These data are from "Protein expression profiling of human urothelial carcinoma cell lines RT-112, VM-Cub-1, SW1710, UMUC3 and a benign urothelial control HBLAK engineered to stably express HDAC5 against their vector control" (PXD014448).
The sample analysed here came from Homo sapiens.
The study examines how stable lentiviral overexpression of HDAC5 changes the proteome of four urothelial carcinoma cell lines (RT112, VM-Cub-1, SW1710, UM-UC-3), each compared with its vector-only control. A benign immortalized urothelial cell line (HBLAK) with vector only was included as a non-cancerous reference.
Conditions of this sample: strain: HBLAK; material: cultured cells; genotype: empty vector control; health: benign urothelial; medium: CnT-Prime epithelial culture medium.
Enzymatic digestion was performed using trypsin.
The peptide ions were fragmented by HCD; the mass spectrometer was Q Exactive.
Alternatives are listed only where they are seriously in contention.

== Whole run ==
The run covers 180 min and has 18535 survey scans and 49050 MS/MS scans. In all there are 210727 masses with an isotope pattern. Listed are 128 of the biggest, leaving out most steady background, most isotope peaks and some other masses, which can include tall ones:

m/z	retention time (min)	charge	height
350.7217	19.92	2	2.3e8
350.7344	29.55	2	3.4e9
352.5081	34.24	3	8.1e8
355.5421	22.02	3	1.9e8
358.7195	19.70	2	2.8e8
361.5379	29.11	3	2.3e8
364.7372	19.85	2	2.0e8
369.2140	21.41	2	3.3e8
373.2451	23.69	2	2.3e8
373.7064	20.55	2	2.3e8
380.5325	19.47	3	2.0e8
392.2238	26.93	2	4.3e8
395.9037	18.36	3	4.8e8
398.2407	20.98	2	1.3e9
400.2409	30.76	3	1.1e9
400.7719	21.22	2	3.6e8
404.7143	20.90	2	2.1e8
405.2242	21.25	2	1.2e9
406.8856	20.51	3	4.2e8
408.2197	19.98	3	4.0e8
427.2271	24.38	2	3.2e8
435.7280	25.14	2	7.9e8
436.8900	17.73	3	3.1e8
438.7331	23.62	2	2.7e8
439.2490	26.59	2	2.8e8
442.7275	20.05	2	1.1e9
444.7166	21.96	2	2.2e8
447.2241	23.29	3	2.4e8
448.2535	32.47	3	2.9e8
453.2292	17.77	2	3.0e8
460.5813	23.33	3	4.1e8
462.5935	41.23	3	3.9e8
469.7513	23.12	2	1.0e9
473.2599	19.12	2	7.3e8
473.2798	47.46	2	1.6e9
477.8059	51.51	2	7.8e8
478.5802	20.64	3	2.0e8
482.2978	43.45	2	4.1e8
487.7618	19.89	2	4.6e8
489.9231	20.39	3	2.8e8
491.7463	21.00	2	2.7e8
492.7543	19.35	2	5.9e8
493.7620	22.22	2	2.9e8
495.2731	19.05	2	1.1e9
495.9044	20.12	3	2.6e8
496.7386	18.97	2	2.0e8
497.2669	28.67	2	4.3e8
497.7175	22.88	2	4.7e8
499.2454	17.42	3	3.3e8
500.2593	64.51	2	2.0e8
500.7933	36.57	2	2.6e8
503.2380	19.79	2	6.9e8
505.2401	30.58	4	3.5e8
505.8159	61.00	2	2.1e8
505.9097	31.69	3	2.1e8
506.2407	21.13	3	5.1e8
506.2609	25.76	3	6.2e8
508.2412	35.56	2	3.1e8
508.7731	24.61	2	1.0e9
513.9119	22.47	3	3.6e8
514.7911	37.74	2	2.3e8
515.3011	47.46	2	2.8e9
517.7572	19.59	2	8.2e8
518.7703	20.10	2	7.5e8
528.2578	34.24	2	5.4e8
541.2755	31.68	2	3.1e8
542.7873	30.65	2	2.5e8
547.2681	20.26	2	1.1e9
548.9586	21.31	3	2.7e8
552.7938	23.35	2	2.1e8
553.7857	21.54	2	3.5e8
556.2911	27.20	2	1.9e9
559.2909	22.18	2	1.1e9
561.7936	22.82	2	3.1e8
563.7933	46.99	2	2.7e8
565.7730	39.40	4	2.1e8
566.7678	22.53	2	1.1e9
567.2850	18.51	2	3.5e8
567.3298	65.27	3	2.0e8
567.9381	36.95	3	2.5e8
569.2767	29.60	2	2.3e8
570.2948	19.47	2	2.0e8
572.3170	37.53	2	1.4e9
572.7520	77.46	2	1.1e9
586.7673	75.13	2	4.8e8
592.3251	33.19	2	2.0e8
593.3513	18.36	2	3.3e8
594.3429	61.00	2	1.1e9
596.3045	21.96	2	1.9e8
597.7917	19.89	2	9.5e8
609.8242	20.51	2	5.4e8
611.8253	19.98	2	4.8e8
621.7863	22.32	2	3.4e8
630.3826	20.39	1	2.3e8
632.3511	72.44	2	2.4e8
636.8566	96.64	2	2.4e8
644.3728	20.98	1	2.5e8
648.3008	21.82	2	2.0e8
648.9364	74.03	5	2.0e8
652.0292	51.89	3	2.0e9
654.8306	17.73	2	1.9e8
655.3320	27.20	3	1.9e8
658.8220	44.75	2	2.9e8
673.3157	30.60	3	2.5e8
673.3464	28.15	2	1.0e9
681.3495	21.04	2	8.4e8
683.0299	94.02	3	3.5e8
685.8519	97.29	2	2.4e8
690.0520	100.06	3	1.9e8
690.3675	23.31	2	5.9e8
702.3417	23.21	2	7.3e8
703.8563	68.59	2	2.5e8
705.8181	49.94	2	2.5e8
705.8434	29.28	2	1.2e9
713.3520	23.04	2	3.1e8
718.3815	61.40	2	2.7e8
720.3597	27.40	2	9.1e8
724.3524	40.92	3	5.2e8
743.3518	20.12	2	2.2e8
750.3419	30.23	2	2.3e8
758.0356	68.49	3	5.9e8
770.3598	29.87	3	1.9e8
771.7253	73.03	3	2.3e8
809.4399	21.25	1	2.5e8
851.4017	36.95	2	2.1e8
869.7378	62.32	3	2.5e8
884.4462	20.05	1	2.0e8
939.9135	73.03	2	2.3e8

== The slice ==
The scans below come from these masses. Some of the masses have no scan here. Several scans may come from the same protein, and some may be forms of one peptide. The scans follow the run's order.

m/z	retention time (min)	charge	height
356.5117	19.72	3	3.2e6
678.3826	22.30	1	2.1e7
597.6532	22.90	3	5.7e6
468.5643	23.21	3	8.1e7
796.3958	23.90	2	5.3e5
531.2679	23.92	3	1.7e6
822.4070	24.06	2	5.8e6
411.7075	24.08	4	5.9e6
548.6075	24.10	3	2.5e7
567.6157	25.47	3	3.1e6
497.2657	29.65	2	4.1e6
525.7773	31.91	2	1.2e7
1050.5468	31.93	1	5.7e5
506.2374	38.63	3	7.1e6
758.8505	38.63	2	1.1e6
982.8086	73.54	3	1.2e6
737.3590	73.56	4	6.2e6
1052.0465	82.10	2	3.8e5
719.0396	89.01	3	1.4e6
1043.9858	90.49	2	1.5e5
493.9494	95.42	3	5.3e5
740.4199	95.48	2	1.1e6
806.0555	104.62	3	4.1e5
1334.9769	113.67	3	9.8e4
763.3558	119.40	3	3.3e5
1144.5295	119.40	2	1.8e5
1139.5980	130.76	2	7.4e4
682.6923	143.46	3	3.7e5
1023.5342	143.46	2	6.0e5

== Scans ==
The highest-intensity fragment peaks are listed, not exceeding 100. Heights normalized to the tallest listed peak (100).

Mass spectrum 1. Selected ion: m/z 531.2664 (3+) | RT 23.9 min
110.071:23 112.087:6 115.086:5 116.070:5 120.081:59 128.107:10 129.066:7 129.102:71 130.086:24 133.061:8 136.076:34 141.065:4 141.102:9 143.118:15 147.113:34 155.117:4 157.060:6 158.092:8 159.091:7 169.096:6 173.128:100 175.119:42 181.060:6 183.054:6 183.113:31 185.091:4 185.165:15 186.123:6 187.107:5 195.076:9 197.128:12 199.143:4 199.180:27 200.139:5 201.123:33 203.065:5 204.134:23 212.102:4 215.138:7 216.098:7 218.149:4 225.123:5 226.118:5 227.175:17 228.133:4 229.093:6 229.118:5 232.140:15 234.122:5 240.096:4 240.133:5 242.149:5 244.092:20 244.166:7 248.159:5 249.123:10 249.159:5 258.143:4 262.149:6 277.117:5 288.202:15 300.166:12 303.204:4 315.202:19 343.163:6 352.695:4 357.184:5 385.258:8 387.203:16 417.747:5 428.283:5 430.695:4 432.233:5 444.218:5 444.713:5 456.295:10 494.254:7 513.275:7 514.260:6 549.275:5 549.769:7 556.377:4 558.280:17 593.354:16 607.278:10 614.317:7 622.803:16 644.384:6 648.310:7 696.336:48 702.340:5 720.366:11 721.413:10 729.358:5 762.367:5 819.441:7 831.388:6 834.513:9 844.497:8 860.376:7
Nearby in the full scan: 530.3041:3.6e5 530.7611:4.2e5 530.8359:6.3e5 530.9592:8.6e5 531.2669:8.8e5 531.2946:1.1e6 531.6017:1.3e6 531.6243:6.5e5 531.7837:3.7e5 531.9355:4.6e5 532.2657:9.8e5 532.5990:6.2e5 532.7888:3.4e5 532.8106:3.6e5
Suggested sequence: SLFEQVDREQQGR - 99%
Peak assignments: imm(R-NH3) at 112.087, imm(F) at 120.081, y1-NH3 at 158.092, a2 at 173.128, y1 at 175.119, b2-H2O at 183.113, b2 at 201.123, y2 at 232.140, internal-QVD at 343.163, y6 2+ at 387.203, y7 2+ at 444.713, y8 2+ at 494.254, y9-H2O 2+ at 549.275, y9-NH3 2+ at 549.769, y9 2+ at 558.280, y10 2+ at 622.803, y11 2+ at 696.336

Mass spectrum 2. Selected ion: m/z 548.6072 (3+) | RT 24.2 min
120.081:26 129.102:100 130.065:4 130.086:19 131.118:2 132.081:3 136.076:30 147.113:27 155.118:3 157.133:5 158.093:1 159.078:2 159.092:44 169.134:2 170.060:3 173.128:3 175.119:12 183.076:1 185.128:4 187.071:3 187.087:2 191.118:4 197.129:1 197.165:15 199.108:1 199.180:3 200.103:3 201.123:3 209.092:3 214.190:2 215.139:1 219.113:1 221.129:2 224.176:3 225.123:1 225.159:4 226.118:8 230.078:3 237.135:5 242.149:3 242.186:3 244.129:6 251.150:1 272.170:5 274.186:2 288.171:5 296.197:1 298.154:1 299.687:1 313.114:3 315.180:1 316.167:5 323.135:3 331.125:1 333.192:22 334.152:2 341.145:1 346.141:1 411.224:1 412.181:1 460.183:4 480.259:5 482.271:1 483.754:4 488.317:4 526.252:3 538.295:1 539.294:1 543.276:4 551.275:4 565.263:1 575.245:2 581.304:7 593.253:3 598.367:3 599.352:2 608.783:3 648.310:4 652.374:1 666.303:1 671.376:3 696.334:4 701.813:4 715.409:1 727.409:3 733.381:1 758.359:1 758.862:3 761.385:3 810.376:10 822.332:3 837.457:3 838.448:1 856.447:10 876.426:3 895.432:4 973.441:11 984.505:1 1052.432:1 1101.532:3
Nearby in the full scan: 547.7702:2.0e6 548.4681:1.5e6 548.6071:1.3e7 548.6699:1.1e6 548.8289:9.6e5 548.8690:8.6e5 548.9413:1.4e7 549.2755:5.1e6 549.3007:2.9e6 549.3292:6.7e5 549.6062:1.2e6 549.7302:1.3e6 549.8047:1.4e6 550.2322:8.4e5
Suggested sequence: KIADDKYNDTFWK - 99%
Peak assignments: imm(F) at 120.081, y1-H2O at 129.102, y1-NH3 at 130.086, imm(Y) at 136.076, y1 at 147.113, internal-IA-CO at 157.133, internal-AD-CO at 159.078, imm(W) at 159.092, internal-IA at 185.128, internal-AD at 187.071, a2 at 214.190, b2-H2O at 224.176, b2-NH3 at 225.159, internal-ND at 230.078, b2 at 242.186, internal-DK at 244.129, b3-NH3 at 296.197, internal-NDT-H2O at 313.114, y2-H2O at 315.180, y2-NH3 at 316.167, internal-NDT at 331.125, y2 at 333.192, internal-FW at 334.152, b4-NH3 at 411.224, y3 at 480.259, b5-NH3 at 526.252, b5 at 543.276, y8 2+ at 551.275, y4 at 581.304, y9 2+ at 608.783, y10 2+ at 666.303, b6 at 671.376, y5 at 696.334, y11 2+ at 701.813, y12 2+ at 758.359, y6 at 810.376, y7 at 973.441, y8 at 1101.532
Probable second peptide in the scan: IQEENVIPR (2+, m/z 549.30): y1 at 175.119, b2 at 242.149, y2 at 272.170, y5 at 598.367, y6 at 727.409, y7 at 856.447, y8 at 984.505

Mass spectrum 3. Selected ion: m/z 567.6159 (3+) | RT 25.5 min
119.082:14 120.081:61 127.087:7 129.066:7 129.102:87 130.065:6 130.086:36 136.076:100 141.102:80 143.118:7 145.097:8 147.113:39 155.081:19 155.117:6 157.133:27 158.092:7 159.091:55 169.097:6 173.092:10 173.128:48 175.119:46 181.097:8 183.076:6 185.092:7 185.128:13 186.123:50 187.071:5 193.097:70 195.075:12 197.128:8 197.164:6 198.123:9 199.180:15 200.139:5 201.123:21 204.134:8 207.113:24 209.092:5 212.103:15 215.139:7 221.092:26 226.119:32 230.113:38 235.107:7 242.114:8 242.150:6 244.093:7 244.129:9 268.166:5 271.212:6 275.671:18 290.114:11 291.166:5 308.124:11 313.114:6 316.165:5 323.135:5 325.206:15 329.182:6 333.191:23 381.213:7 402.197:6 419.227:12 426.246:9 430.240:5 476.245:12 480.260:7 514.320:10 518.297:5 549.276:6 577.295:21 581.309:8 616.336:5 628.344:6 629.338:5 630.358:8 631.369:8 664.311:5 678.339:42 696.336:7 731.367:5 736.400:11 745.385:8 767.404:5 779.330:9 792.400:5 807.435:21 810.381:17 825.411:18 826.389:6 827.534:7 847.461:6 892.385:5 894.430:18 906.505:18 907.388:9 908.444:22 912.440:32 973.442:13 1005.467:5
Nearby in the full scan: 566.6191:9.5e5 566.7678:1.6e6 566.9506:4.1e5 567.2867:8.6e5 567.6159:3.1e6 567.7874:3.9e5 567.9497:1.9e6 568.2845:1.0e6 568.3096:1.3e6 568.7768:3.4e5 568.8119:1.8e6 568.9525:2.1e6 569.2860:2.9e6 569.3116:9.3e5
Relative to scan 2, the neutral mass is about 57.03 Da heavier. Recurring here: that scan's y1, y2, y3, y4, y5, y6 and y7.
Suggested sequence: [Carbamidomethyl]-KIADDKYNDTFWK - 75%; or K[Carbamidomethyl]IADDKYNDTFWK - 10%
Peak assignments (best match): imm(F) at 120.081, y1-H2O at 129.102, y1-NH3 at 130.086, imm(Y) at 136.076, b2-H2O 2+ at 141.102, y1 at 147.113, imm(W) at 159.091, b1 at 186.123, a2 at 271.212, y2-NH3 at 316.165, y2 at 333.191, y3 at 480.260, y4 at 581.309, y5 at 696.336, y6 at 810.381, y7 at 973.442

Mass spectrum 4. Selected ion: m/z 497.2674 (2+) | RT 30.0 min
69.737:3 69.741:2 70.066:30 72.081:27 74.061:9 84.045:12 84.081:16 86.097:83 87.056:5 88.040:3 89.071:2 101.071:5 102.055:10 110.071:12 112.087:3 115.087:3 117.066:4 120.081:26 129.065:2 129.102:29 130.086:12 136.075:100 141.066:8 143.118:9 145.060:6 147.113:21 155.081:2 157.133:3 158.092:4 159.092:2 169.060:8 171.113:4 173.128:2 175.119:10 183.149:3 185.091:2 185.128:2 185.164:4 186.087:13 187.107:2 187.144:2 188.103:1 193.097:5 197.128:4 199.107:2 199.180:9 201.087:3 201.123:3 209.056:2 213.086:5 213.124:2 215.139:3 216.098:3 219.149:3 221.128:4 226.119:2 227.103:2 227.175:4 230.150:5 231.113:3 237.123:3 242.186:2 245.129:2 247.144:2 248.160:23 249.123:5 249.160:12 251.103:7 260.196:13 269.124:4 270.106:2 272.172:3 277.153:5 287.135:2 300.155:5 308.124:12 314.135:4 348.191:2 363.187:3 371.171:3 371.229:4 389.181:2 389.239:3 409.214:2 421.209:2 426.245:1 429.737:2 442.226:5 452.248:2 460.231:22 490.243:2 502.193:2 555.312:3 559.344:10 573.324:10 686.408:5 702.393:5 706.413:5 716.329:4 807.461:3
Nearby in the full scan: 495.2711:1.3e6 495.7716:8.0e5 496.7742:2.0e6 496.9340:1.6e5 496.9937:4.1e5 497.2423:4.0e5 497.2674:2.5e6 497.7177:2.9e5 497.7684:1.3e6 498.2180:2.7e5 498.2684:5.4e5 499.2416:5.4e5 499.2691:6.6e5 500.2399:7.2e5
Suggested sequence: SGYLLPDTK - 99%
Peak assignments: imm(P) at 70.066, imm(T) at 74.061, imm(K-NH3) at 84.081, imm(L/I) at 86.097, imm(D) at 88.040, a2 at 117.066, y1-H2O at 129.102, y1-NH3 at 130.086, imm(Y) at 136.075, b2 at 145.060, y1 at 147.113, internal-PD-CO at 185.091, internal-LL-CO at 199.180, internal-PD at 213.086, internal-LL at 227.175, y2-H2O at 230.150, y2 at 248.160, internal-YL-CO at 249.160, internal-YL at 277.153, b3 at 308.124, internal-PDT at 314.135, y3 at 363.187, b4 at 421.209, y4-H2O at 442.226, y5-H2O at 555.312, y5 at 573.324, y6 at 686.408

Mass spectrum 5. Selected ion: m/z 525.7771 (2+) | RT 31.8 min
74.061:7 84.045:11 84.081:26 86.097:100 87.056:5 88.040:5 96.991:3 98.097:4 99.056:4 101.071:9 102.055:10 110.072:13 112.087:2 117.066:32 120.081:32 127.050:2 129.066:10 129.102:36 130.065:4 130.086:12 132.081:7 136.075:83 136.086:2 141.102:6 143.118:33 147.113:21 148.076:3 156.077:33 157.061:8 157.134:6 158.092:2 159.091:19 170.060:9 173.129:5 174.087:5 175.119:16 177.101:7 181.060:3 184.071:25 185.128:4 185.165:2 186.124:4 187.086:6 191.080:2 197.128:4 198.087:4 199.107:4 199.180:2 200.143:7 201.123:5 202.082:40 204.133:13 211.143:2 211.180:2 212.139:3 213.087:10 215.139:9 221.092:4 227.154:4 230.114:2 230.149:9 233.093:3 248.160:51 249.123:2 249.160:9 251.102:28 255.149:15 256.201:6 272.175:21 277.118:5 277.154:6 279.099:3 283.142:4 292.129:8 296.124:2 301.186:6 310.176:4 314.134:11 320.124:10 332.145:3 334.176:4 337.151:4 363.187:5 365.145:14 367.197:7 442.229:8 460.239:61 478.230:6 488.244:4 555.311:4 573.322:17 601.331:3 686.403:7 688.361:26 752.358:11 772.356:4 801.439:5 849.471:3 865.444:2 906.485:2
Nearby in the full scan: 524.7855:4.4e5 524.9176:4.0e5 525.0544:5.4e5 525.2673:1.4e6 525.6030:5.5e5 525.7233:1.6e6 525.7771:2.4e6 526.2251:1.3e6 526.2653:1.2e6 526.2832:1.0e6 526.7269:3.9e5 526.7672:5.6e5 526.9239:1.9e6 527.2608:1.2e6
Compared with scan 4, the neutral mass is about 57.02 Da heavier. Recurring here: scan 4's y1, y2, y3, y5 and y6. Moved by the same mass: that scan's b2 to 202.082, b3 to 365.145, b4 to 478.230.
Suggested sequence: [Carbamidomethyl]-SGYLLPDTK - 90%
Peak assignments: imm(T) at 74.061, imm(K-NH3) at 84.081, imm(L/I) at 86.097, imm(D) at 88.040, a1 at 117.066, y1-H2O at 129.102, y1-NH3 at 130.086, imm(Y) at 136.075, y1 at 147.113, a2 at 174.087, b2-H2O at 184.071, b2 at 202.082, internal-LP at 211.143, internal-PD at 213.087, internal-GY at 221.092, y2-H2O at 230.149, y2 at 248.160, internal-YL-CO at 249.160, internal-YL at 277.154, internal-PDT-H2O at 296.124, internal-PDT at 314.134, internal-GYL at 334.176, a3 at 337.151, y3 at 363.187, b3 at 365.145, y4-H2O at 442.229, y4 at 460.239, b4 at 478.230, y5-H2O at 555.311, y5 at 573.322, y6 at 686.403, b6 at 688.361, y7 at 849.471, y8 at 906.485

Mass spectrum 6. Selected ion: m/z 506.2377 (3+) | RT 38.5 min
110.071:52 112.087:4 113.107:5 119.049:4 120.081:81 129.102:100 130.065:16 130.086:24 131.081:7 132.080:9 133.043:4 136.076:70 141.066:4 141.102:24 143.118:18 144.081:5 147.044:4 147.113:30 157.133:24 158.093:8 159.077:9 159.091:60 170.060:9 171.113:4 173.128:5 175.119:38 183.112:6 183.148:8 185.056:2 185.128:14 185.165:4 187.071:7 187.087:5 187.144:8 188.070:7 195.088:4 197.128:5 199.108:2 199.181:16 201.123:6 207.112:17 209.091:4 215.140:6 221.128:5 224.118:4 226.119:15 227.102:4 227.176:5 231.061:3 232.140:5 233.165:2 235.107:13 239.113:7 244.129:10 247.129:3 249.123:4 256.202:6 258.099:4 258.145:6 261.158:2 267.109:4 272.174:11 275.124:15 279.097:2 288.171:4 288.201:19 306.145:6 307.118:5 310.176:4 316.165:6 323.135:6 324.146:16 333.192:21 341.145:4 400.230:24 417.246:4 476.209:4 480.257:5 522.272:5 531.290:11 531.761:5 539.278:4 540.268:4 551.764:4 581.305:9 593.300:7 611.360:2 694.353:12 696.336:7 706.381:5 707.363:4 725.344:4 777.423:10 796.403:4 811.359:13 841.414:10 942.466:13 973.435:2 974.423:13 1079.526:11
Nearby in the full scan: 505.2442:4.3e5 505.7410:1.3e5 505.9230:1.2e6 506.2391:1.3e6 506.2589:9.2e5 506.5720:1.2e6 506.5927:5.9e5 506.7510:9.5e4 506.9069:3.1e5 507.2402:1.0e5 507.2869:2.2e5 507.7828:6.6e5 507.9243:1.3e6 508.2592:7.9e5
Compared with scan 2, the neutral mass is about 127.11 Da lighter. Shared peaks include scan 2's y1, y2, y3, y4 and y5. Shifted by that mass: scan 2's y8 to 974.423 (y7 here).
Suggested sequence: IADDKYN[Deamidated]DTFWK - 99%
Peak assignments: imm(F) at 120.081, y1-H2O at 129.102, y1-NH3 at 130.086, imm(Y) at 136.076, y1 at 147.113, a2 at 157.133, imm(W) at 159.091, b2 at 185.128, y2-NH3 at 316.165, y2 at 333.192, y3 at 480.257, y8 2+ at 551.764, y4 at 581.305, y5 at 696.336, y6 at 811.359, y7 at 974.423

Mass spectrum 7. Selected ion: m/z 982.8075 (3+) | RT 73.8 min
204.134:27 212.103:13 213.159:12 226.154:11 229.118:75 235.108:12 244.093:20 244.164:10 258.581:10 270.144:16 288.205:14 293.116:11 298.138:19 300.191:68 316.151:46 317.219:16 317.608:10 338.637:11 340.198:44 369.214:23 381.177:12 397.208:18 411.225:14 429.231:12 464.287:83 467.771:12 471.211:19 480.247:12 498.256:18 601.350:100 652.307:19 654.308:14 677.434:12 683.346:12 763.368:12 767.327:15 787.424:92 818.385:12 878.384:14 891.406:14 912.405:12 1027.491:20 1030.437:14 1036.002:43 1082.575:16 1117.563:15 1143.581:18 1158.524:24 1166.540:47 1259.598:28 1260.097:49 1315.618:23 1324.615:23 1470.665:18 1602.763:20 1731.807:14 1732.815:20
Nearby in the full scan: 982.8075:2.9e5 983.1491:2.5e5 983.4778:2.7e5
Suggested sequence: SLVESVSSSPNKESNEEEQVWHFLGK - 90%
Peak assignments: y2 at 204.134, internal-PN at 212.103, internal-LV at 213.159, internal-VE at 229.118, internal-NE at 244.093, internal-VES-H2O at 298.138, b3 at 300.191, internal-VES at 316.151, y3 at 317.219, internal-PNK at 340.198, b4-H2O at 411.225, b4 at 429.231, y4 at 464.287, internal-WHF at 471.211, b5-H2O at 498.256, y5 at 601.350, y6 at 787.424, y17-NH3 2+ at 1027.491, y17 2+ at 1036.002, y9 at 1143.581, y20 2+ at 1166.540, y22 2+ at 1259.598, y22 2+ isotope at 1260.097, b23 2+ at 1315.618, y13 at 1602.763, y14 at 1731.807, y14 isotope at 1732.815

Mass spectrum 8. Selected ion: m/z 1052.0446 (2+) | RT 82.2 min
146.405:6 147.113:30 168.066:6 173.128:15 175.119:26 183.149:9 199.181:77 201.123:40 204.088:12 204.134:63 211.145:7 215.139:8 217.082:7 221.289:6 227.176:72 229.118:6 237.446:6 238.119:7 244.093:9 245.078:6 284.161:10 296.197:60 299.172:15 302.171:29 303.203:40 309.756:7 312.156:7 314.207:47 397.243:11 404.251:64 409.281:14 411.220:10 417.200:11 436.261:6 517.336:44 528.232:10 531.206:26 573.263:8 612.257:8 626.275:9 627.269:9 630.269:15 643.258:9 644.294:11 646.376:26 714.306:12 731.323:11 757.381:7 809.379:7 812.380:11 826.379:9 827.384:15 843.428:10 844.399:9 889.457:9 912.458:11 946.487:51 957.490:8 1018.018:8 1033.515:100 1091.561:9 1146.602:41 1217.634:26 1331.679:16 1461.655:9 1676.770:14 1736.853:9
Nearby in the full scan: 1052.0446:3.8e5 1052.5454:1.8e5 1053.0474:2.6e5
Suggested sequence: unknown

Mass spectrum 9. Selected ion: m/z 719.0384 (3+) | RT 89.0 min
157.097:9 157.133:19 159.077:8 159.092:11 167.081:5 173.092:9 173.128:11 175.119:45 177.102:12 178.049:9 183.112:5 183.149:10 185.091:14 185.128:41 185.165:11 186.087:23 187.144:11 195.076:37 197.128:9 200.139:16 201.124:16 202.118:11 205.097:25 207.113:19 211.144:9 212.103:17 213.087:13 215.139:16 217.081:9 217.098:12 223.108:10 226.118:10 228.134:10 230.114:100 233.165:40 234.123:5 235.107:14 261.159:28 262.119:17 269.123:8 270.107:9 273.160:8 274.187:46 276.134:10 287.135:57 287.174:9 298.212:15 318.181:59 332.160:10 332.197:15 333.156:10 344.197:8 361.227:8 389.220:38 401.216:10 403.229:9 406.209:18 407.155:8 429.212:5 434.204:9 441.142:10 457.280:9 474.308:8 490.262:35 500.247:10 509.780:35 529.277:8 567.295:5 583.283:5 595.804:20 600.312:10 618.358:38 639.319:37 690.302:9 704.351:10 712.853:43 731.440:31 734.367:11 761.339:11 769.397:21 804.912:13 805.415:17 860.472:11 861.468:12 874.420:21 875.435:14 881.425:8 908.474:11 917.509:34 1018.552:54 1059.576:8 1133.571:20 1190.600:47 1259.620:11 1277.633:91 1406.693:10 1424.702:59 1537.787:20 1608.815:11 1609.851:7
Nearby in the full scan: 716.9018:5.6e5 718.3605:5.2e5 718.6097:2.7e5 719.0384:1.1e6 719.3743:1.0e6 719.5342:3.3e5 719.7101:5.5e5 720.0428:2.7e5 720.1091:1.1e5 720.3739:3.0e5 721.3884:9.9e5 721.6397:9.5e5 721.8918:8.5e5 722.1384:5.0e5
Suggested sequence: TQGFLALFSGDTGEIKSEVR - 99%
Peak assignments: internal-LA-CO at 157.133, internal-TG at 159.077, y1 at 175.119, internal-GF-CO at 177.102, internal-LA at 185.128, internal-QG at 186.087, y3 2+ at 202.118, internal-GF at 205.097, internal-FS-CO at 207.113, b2-H2O at 212.103, b2-NH3 at 213.087, internal-DT at 217.081, internal-FS-H2O at 217.098, b2 at 230.114, internal-FL-CO at 233.165, internal-FS at 235.107, internal-FL at 261.159, b3-H2O at 269.123, b3-NH3 at 270.107, y2 at 274.187, b3 at 287.135, internal-LAL at 298.212, internal-GFL at 318.181, internal-FLA at 332.197, internal-QGF at 333.156, internal-GFLA at 389.220, y3 at 403.229, a4 at 406.209, internal-FSGD at 407.155, b4 at 434.204, y4 at 490.262, y9 2+ at 509.780, b5-H2O at 529.277, y10 2+ at 567.295, y11 2+ at 595.804, b6-H2O at 600.312, y5 at 618.358, y12 2+ at 639.319, y13 2+ at 712.853, y6 at 731.440, y14 2+ at 769.397, y15 2+ at 804.912, y15 2+ isotope at 805.415, y8 at 917.509, y9 at 1018.552, y10 at 1133.571, y11 at 1190.600, y12-H2O at 1259.620, y12 at 1277.633, y13-H2O at 1406.693, y13 at 1424.702, y14 at 1537.787, y15 at 1608.815

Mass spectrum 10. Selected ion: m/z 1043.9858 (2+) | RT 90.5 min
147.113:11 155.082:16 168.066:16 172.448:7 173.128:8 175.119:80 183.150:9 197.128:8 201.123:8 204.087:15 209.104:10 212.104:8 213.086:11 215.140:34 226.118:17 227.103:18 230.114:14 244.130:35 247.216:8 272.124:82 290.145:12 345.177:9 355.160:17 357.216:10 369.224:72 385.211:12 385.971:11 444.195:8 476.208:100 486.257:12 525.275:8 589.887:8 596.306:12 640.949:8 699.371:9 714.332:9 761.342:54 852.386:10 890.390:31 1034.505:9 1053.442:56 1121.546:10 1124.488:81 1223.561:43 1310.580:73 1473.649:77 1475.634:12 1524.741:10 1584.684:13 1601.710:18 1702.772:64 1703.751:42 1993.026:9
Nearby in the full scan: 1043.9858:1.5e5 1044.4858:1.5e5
Suggested sequence: N[Deamidated]GVITQYSVAYEAVDGEDR - 90%
Peak assignments: y1 at 175.119, internal-IT-H2O at 197.128, internal-TQ-H2O at 212.104, internal-IT at 215.140, internal-TQ at 230.114, a3 at 244.130, b3 at 272.124, y2 at 290.145, a4 at 357.216, b4 at 385.211, y4 at 476.208, b5 at 486.257, b6-H2O at 596.306, y7 at 761.342, y8 at 890.390, b10 at 1034.505, y9 at 1053.442, y10 at 1124.488, y11 at 1223.561, y12 at 1310.580, y13 at 1473.649, y14-NH3 at 1584.684, y14 at 1601.710, y15 at 1702.772

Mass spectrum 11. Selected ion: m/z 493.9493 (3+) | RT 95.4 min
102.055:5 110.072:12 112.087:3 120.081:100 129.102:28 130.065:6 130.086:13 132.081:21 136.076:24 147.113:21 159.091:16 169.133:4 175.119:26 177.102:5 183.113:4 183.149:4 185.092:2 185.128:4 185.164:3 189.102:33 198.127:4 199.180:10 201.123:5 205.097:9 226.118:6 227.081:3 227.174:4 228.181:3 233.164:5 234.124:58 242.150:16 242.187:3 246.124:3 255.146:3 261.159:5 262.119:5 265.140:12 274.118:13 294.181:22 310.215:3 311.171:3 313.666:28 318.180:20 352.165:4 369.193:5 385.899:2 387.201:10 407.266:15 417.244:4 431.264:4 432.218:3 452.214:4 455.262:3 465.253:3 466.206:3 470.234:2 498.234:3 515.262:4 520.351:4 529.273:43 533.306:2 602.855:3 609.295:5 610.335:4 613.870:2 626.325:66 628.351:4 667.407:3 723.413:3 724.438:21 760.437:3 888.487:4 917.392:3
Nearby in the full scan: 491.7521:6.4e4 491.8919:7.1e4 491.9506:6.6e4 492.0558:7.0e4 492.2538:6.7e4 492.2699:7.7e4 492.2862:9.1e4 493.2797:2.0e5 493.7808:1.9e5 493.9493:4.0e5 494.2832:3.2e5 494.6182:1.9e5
Suggested sequence: IQLSWLLPPQER - 99%
Peak assignments: imm(E) at 102.055, imm(R-NH3) at 112.087, imm(W) at 159.091, y1 at 175.119, b2 at 242.150, y4 2+ at 265.140, y5 2+ at 313.666, internal-LSW-H2O at 369.193, internal-LSW at 387.201, y3 at 432.218, internal-PPQE at 452.214, internal-QLSW at 515.262, y4 at 529.273, y5-NH3 at 609.295, b5-H2O at 610.335, y5 at 626.325, b5 at 628.351, b6-H2O at 723.413

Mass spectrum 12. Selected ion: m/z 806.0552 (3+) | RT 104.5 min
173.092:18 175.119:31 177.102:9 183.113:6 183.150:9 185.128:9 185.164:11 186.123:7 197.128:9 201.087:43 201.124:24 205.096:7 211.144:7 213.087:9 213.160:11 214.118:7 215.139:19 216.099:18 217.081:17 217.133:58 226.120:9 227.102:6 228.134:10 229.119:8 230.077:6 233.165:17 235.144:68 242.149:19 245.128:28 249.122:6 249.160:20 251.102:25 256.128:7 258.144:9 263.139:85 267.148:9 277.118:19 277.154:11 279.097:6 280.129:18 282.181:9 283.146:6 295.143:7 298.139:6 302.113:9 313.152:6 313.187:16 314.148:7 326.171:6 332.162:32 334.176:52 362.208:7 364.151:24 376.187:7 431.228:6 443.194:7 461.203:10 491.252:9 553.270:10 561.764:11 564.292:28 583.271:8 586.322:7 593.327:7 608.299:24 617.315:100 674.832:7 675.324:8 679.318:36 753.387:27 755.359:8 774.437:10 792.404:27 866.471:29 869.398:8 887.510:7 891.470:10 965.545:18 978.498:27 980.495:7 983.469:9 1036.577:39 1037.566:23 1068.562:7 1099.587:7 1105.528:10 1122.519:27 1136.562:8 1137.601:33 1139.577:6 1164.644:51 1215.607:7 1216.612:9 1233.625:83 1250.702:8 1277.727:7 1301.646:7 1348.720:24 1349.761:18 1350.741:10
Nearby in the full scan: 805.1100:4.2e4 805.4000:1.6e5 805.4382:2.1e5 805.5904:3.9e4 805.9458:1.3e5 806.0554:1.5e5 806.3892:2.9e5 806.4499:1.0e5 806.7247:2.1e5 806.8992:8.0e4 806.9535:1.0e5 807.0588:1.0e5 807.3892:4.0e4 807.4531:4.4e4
Suggested sequence: EAPFSEFFLDPGTSVLDTC[Carbamidomethyl]RK - 99%
Peak assignments: a2 at 173.092, b2 at 201.087, internal-PGT at 256.128, b3-H2O at 280.129, b3 at 298.139, internal-PFS-H2O at 314.148, internal-LDP at 326.171, internal-PFS at 332.162, internal-FSE at 364.151, internal-FLD at 376.187, internal-PFSE at 461.203, y4 at 564.292, y11 2+ at 617.315, y12 2+ at 674.832, y5 at 679.318, y6 at 792.404, y7 at 891.470, y8 at 978.498, y10 at 1136.562, y11-H2O at 1215.607, y11-H2O isotope at 1216.612, y11 at 1233.625

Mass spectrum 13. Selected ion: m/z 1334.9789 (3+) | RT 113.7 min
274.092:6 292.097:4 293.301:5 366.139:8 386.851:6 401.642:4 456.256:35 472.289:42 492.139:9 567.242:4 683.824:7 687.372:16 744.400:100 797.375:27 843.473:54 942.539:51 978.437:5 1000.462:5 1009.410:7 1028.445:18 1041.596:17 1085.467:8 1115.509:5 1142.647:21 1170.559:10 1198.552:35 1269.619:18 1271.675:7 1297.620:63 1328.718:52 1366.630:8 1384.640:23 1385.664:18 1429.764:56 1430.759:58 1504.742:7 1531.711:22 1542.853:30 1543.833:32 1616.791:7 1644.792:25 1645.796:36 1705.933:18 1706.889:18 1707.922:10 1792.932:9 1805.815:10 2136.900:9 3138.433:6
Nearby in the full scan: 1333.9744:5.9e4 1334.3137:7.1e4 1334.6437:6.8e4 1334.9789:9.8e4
Suggested sequence: RLGEPEDSLGIVSFLC[Carbamidomethyl]SEDASYLTGETVMVGGGTPSRL as its M+3 isotope - 60%
Peak assignments: b4 at 456.256, y4 at 472.289, internal-C[Carbamidomethyl]SED at 492.139, y7 at 687.372, y8 at 744.400, b7 at 797.375, y9 at 843.473, b28-H2O 2+ at 1504.742

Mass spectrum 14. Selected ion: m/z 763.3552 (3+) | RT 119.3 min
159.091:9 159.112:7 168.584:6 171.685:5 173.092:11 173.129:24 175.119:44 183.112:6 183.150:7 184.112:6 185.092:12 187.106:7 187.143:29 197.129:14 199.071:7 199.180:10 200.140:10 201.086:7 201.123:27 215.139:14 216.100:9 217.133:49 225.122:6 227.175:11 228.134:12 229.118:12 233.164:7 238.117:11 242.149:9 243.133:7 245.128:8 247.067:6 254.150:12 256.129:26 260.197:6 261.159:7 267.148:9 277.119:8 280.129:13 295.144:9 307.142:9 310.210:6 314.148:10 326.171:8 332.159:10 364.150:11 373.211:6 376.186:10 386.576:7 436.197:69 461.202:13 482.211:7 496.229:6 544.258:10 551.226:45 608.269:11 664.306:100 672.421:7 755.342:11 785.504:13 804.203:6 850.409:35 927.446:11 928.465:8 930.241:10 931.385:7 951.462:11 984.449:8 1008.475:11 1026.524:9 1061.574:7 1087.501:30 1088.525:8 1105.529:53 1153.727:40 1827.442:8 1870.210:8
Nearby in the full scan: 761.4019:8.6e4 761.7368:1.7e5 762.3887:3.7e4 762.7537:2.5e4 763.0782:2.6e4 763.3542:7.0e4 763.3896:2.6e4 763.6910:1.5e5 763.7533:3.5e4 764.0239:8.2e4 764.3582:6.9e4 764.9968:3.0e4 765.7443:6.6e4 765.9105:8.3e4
Against scan 12, the neutral mass is about 128.10 Da lighter. The peaks in common include that scan's b2. Moved by the same mass: that scan's y4 to 436.197 (y3 here), y5 to 551.226 (y4 here), y6 to 664.306 (y5 here), y8 to 850.409 (y7 here), y10 to 1008.475 (y9 here).
Suggested sequence: EAPFSEFFLDPGTSVLDTC[Carbamidomethyl]R - 90%
Peak assignments: a2 at 173.092, y1 at 175.119, b2 at 201.086, internal-PGT-H2O at 238.117, internal-PGT at 256.129, b3-H2O at 280.129, internal-PFS-H2O at 314.148, internal-LDP at 326.171, internal-PFS at 332.159, internal-FSE at 364.150, internal-FLD at 376.186, y3 at 436.197, internal-PFSE at 461.202, y9-NH3 2+ at 496.229, y10-H2O 2+ at 544.258, y4 at 551.226, internal-PFSEF at 608.269, y5 at 664.306, internal-PFSEFF at 755.342, y7 at 850.409, y8 at 951.462, y9 at 1008.475, y10 at 1105.529

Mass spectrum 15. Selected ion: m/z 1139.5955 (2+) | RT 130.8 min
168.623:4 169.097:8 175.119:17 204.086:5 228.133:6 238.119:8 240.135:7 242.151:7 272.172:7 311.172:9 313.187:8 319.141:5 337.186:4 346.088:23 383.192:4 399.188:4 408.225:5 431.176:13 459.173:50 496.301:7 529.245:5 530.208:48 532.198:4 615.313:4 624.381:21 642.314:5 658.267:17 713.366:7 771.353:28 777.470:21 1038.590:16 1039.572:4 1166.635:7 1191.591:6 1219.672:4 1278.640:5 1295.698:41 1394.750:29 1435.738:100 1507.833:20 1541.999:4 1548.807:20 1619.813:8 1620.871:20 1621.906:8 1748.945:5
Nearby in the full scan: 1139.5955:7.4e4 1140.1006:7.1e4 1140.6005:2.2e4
Suggested sequence: C[Pyro-carbamidomethyl]MALAQLLVEQNFPAIAIHR - 70%
Peak assignments: internal-PA at 169.097, y1 at 175.119, internal-QL at 242.151, internal-LAQ at 313.187, b3 at 346.088, a4 at 431.176, b4 at 459.173, y4 at 496.301, b5 at 530.208, b6 at 658.267, b7 at 771.353, y7 at 777.470, y9 at 1038.590, y10 at 1166.635, y11-NH3 at 1278.640, y11 at 1295.698, y12 at 1394.750, y13 at 1507.833

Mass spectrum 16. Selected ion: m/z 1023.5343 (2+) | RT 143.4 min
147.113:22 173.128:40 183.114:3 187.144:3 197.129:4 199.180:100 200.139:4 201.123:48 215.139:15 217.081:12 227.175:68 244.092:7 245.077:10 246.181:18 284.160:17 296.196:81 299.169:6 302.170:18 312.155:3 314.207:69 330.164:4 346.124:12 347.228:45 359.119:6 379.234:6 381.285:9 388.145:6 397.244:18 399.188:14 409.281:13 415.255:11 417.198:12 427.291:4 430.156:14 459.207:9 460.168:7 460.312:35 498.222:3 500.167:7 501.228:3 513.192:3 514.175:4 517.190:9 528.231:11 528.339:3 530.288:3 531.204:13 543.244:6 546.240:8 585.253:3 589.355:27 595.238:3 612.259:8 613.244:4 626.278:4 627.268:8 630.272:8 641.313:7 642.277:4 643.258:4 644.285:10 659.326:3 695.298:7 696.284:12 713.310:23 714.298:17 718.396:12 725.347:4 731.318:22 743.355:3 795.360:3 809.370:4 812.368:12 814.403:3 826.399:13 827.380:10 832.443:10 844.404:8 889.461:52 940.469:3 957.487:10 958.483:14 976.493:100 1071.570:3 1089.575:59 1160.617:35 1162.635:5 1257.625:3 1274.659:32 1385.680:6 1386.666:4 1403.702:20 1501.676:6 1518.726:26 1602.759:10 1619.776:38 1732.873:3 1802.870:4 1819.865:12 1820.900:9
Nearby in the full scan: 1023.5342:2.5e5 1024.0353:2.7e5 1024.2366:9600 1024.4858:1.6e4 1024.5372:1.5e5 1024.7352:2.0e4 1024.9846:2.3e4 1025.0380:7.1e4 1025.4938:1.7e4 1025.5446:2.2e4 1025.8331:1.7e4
Suggested sequence: LISLTDENALSGNEELTVK - 99%
Peak assignments: y1 at 147.113, internal-IS-CO at 173.128, internal-IS-H2O at 183.114, internal-LT-CO at 187.144, internal-LT-H2O at 197.129, a2 at 199.180, internal-IS at 201.123, internal-LT at 215.139, internal-TD at 217.081, b2 at 227.175, internal-EN at 244.092, internal-DE at 245.077, y2 at 246.181, internal-SLT-H2O at 284.160, b3-H2O at 296.196, internal-NAL at 299.169, internal-SLT at 302.170, internal-LTD-H2O at 312.155, b3 at 314.207, internal-LTD at 330.164, internal-TDE at 346.124, y3 at 347.228, internal-DEN at 359.119, internal-SGNE at 388.145, b4-H2O at 409.281, internal-ISLT at 415.255, internal-SLTD at 417.198, b4 at 427.291, internal-DENA at 430.156, internal-LTDE at 459.207, internal-TDEN at 460.168, y4 at 460.312, b5 at 528.339, y5 at 589.355, y6 at 718.396, y7 at 832.443, y8 at 889.461, b9-NH3 at 940.469, b9 at 957.487, y9-H2O at 958.483, y9 at 976.493, y10-H2O at 1071.570, y10 at 1089.575, y11 at 1160.617, y12-NH3 at 1257.625, y12 at 1274.659, y13-H2O at 1385.680, y13-NH3 at 1386.666, y13 at 1403.702, y14 at 1518.726, y15-NH3 at 1602.759, y15 at 1619.776, y16 at 1732.873, y17-NH3 at 1802.870

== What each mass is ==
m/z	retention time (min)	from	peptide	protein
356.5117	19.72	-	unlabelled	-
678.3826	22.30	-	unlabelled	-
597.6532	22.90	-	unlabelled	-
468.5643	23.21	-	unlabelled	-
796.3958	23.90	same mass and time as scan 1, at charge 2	SLFEQVDREQQGR	DHRS1
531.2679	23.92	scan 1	SLFEQVDREQQGR	DHRS1
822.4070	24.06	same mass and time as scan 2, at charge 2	KIADDKYNDTFWK	HSP90B1
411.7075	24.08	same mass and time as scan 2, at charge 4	KIADDKYNDTFWK	HSP90B1
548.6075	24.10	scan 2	KIADDKYNDTFWK	HSP90B1
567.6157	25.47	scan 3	[Carbamidomethyl]-KIADDKYNDTFWK (site uncertain)	HSP90B1
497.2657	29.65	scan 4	SGYLLPDTK	HSP90B1
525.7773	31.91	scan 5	[Carbamidomethyl]-SGYLLPDTK	HSP90B1
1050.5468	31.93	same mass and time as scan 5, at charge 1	[Carbamidomethyl]-SGYLLPDTK	HSP90B1
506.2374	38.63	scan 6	IADDKYN[Deamidated]DTFWK	HSP90B1
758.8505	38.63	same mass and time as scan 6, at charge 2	IADDKYN[Deamidated]DTFWK	HSP90B1
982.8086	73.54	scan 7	SLVESVSSSPNKESNEEEQVWHFLGK	PPA2
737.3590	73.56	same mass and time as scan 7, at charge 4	SLVESVSSSPNKESNEEEQVWHFLGK	PPA2
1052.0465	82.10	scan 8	unlabelled	-
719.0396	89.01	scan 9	TQGFLALFSGDTGEIKSEVR	RUVBL2
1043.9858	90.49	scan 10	N[Deamidated]GVITQYSVAYEAVDGEDR	PTPRF
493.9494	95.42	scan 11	IQLSWLLPPQER	PTPRF
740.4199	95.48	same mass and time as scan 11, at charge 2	IQLSWLLPPQER	PTPRF
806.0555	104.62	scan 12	EAPFSEFFLDPGTSVLDTC[Carbamidomethyl]RK	YARS2
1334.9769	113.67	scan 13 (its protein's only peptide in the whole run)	RLGEPEDSLGIVSFLC[Carbamidomethyl]SEDASYLTGETVMVGGGTPSRL as its M+3 isotope (uncertain)	DHRS4L1, if the peptide is right (rests on one peptide)
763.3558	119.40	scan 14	EAPFSEFFLDPGTSVLDTC[Carbamidomethyl]R	YARS2
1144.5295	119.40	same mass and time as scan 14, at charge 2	EAPFSEFFLDPGTSVLDTC[Carbamidomethyl]R	YARS2
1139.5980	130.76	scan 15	C[Pyro-carbamidomethyl]MALAQLLVEQNFPAIAIHR (uncertain)	DDX39A, if the peptide is right
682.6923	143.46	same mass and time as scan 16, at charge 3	LISLTDENALSGNEELTVK	HSP90B1
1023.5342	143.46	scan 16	LISLTDENALSGNEELTVK	HSP90B1

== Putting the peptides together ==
- Scans 2, 3, 4, 5, 6 and 16: 4 peptides of Endoplasmin (HSP90B1, P14625). These scans cover residues 117-135, 474-486 and 725-733 of its 803 residues.
- Scans 10 and 11: 2 peptides of Receptor-type tyrosine-protein phosphatase F (PTPRF, P10586). These scans cover residues 528-539 and 636-654 of its 1907 residues.
- Scans 12 and 14: 2 peptides of Tyrosine--tRNA ligase, mitochondrial (YARS2, Q9Y2Z4). These scans cover residues 395-415 of its 477 residues.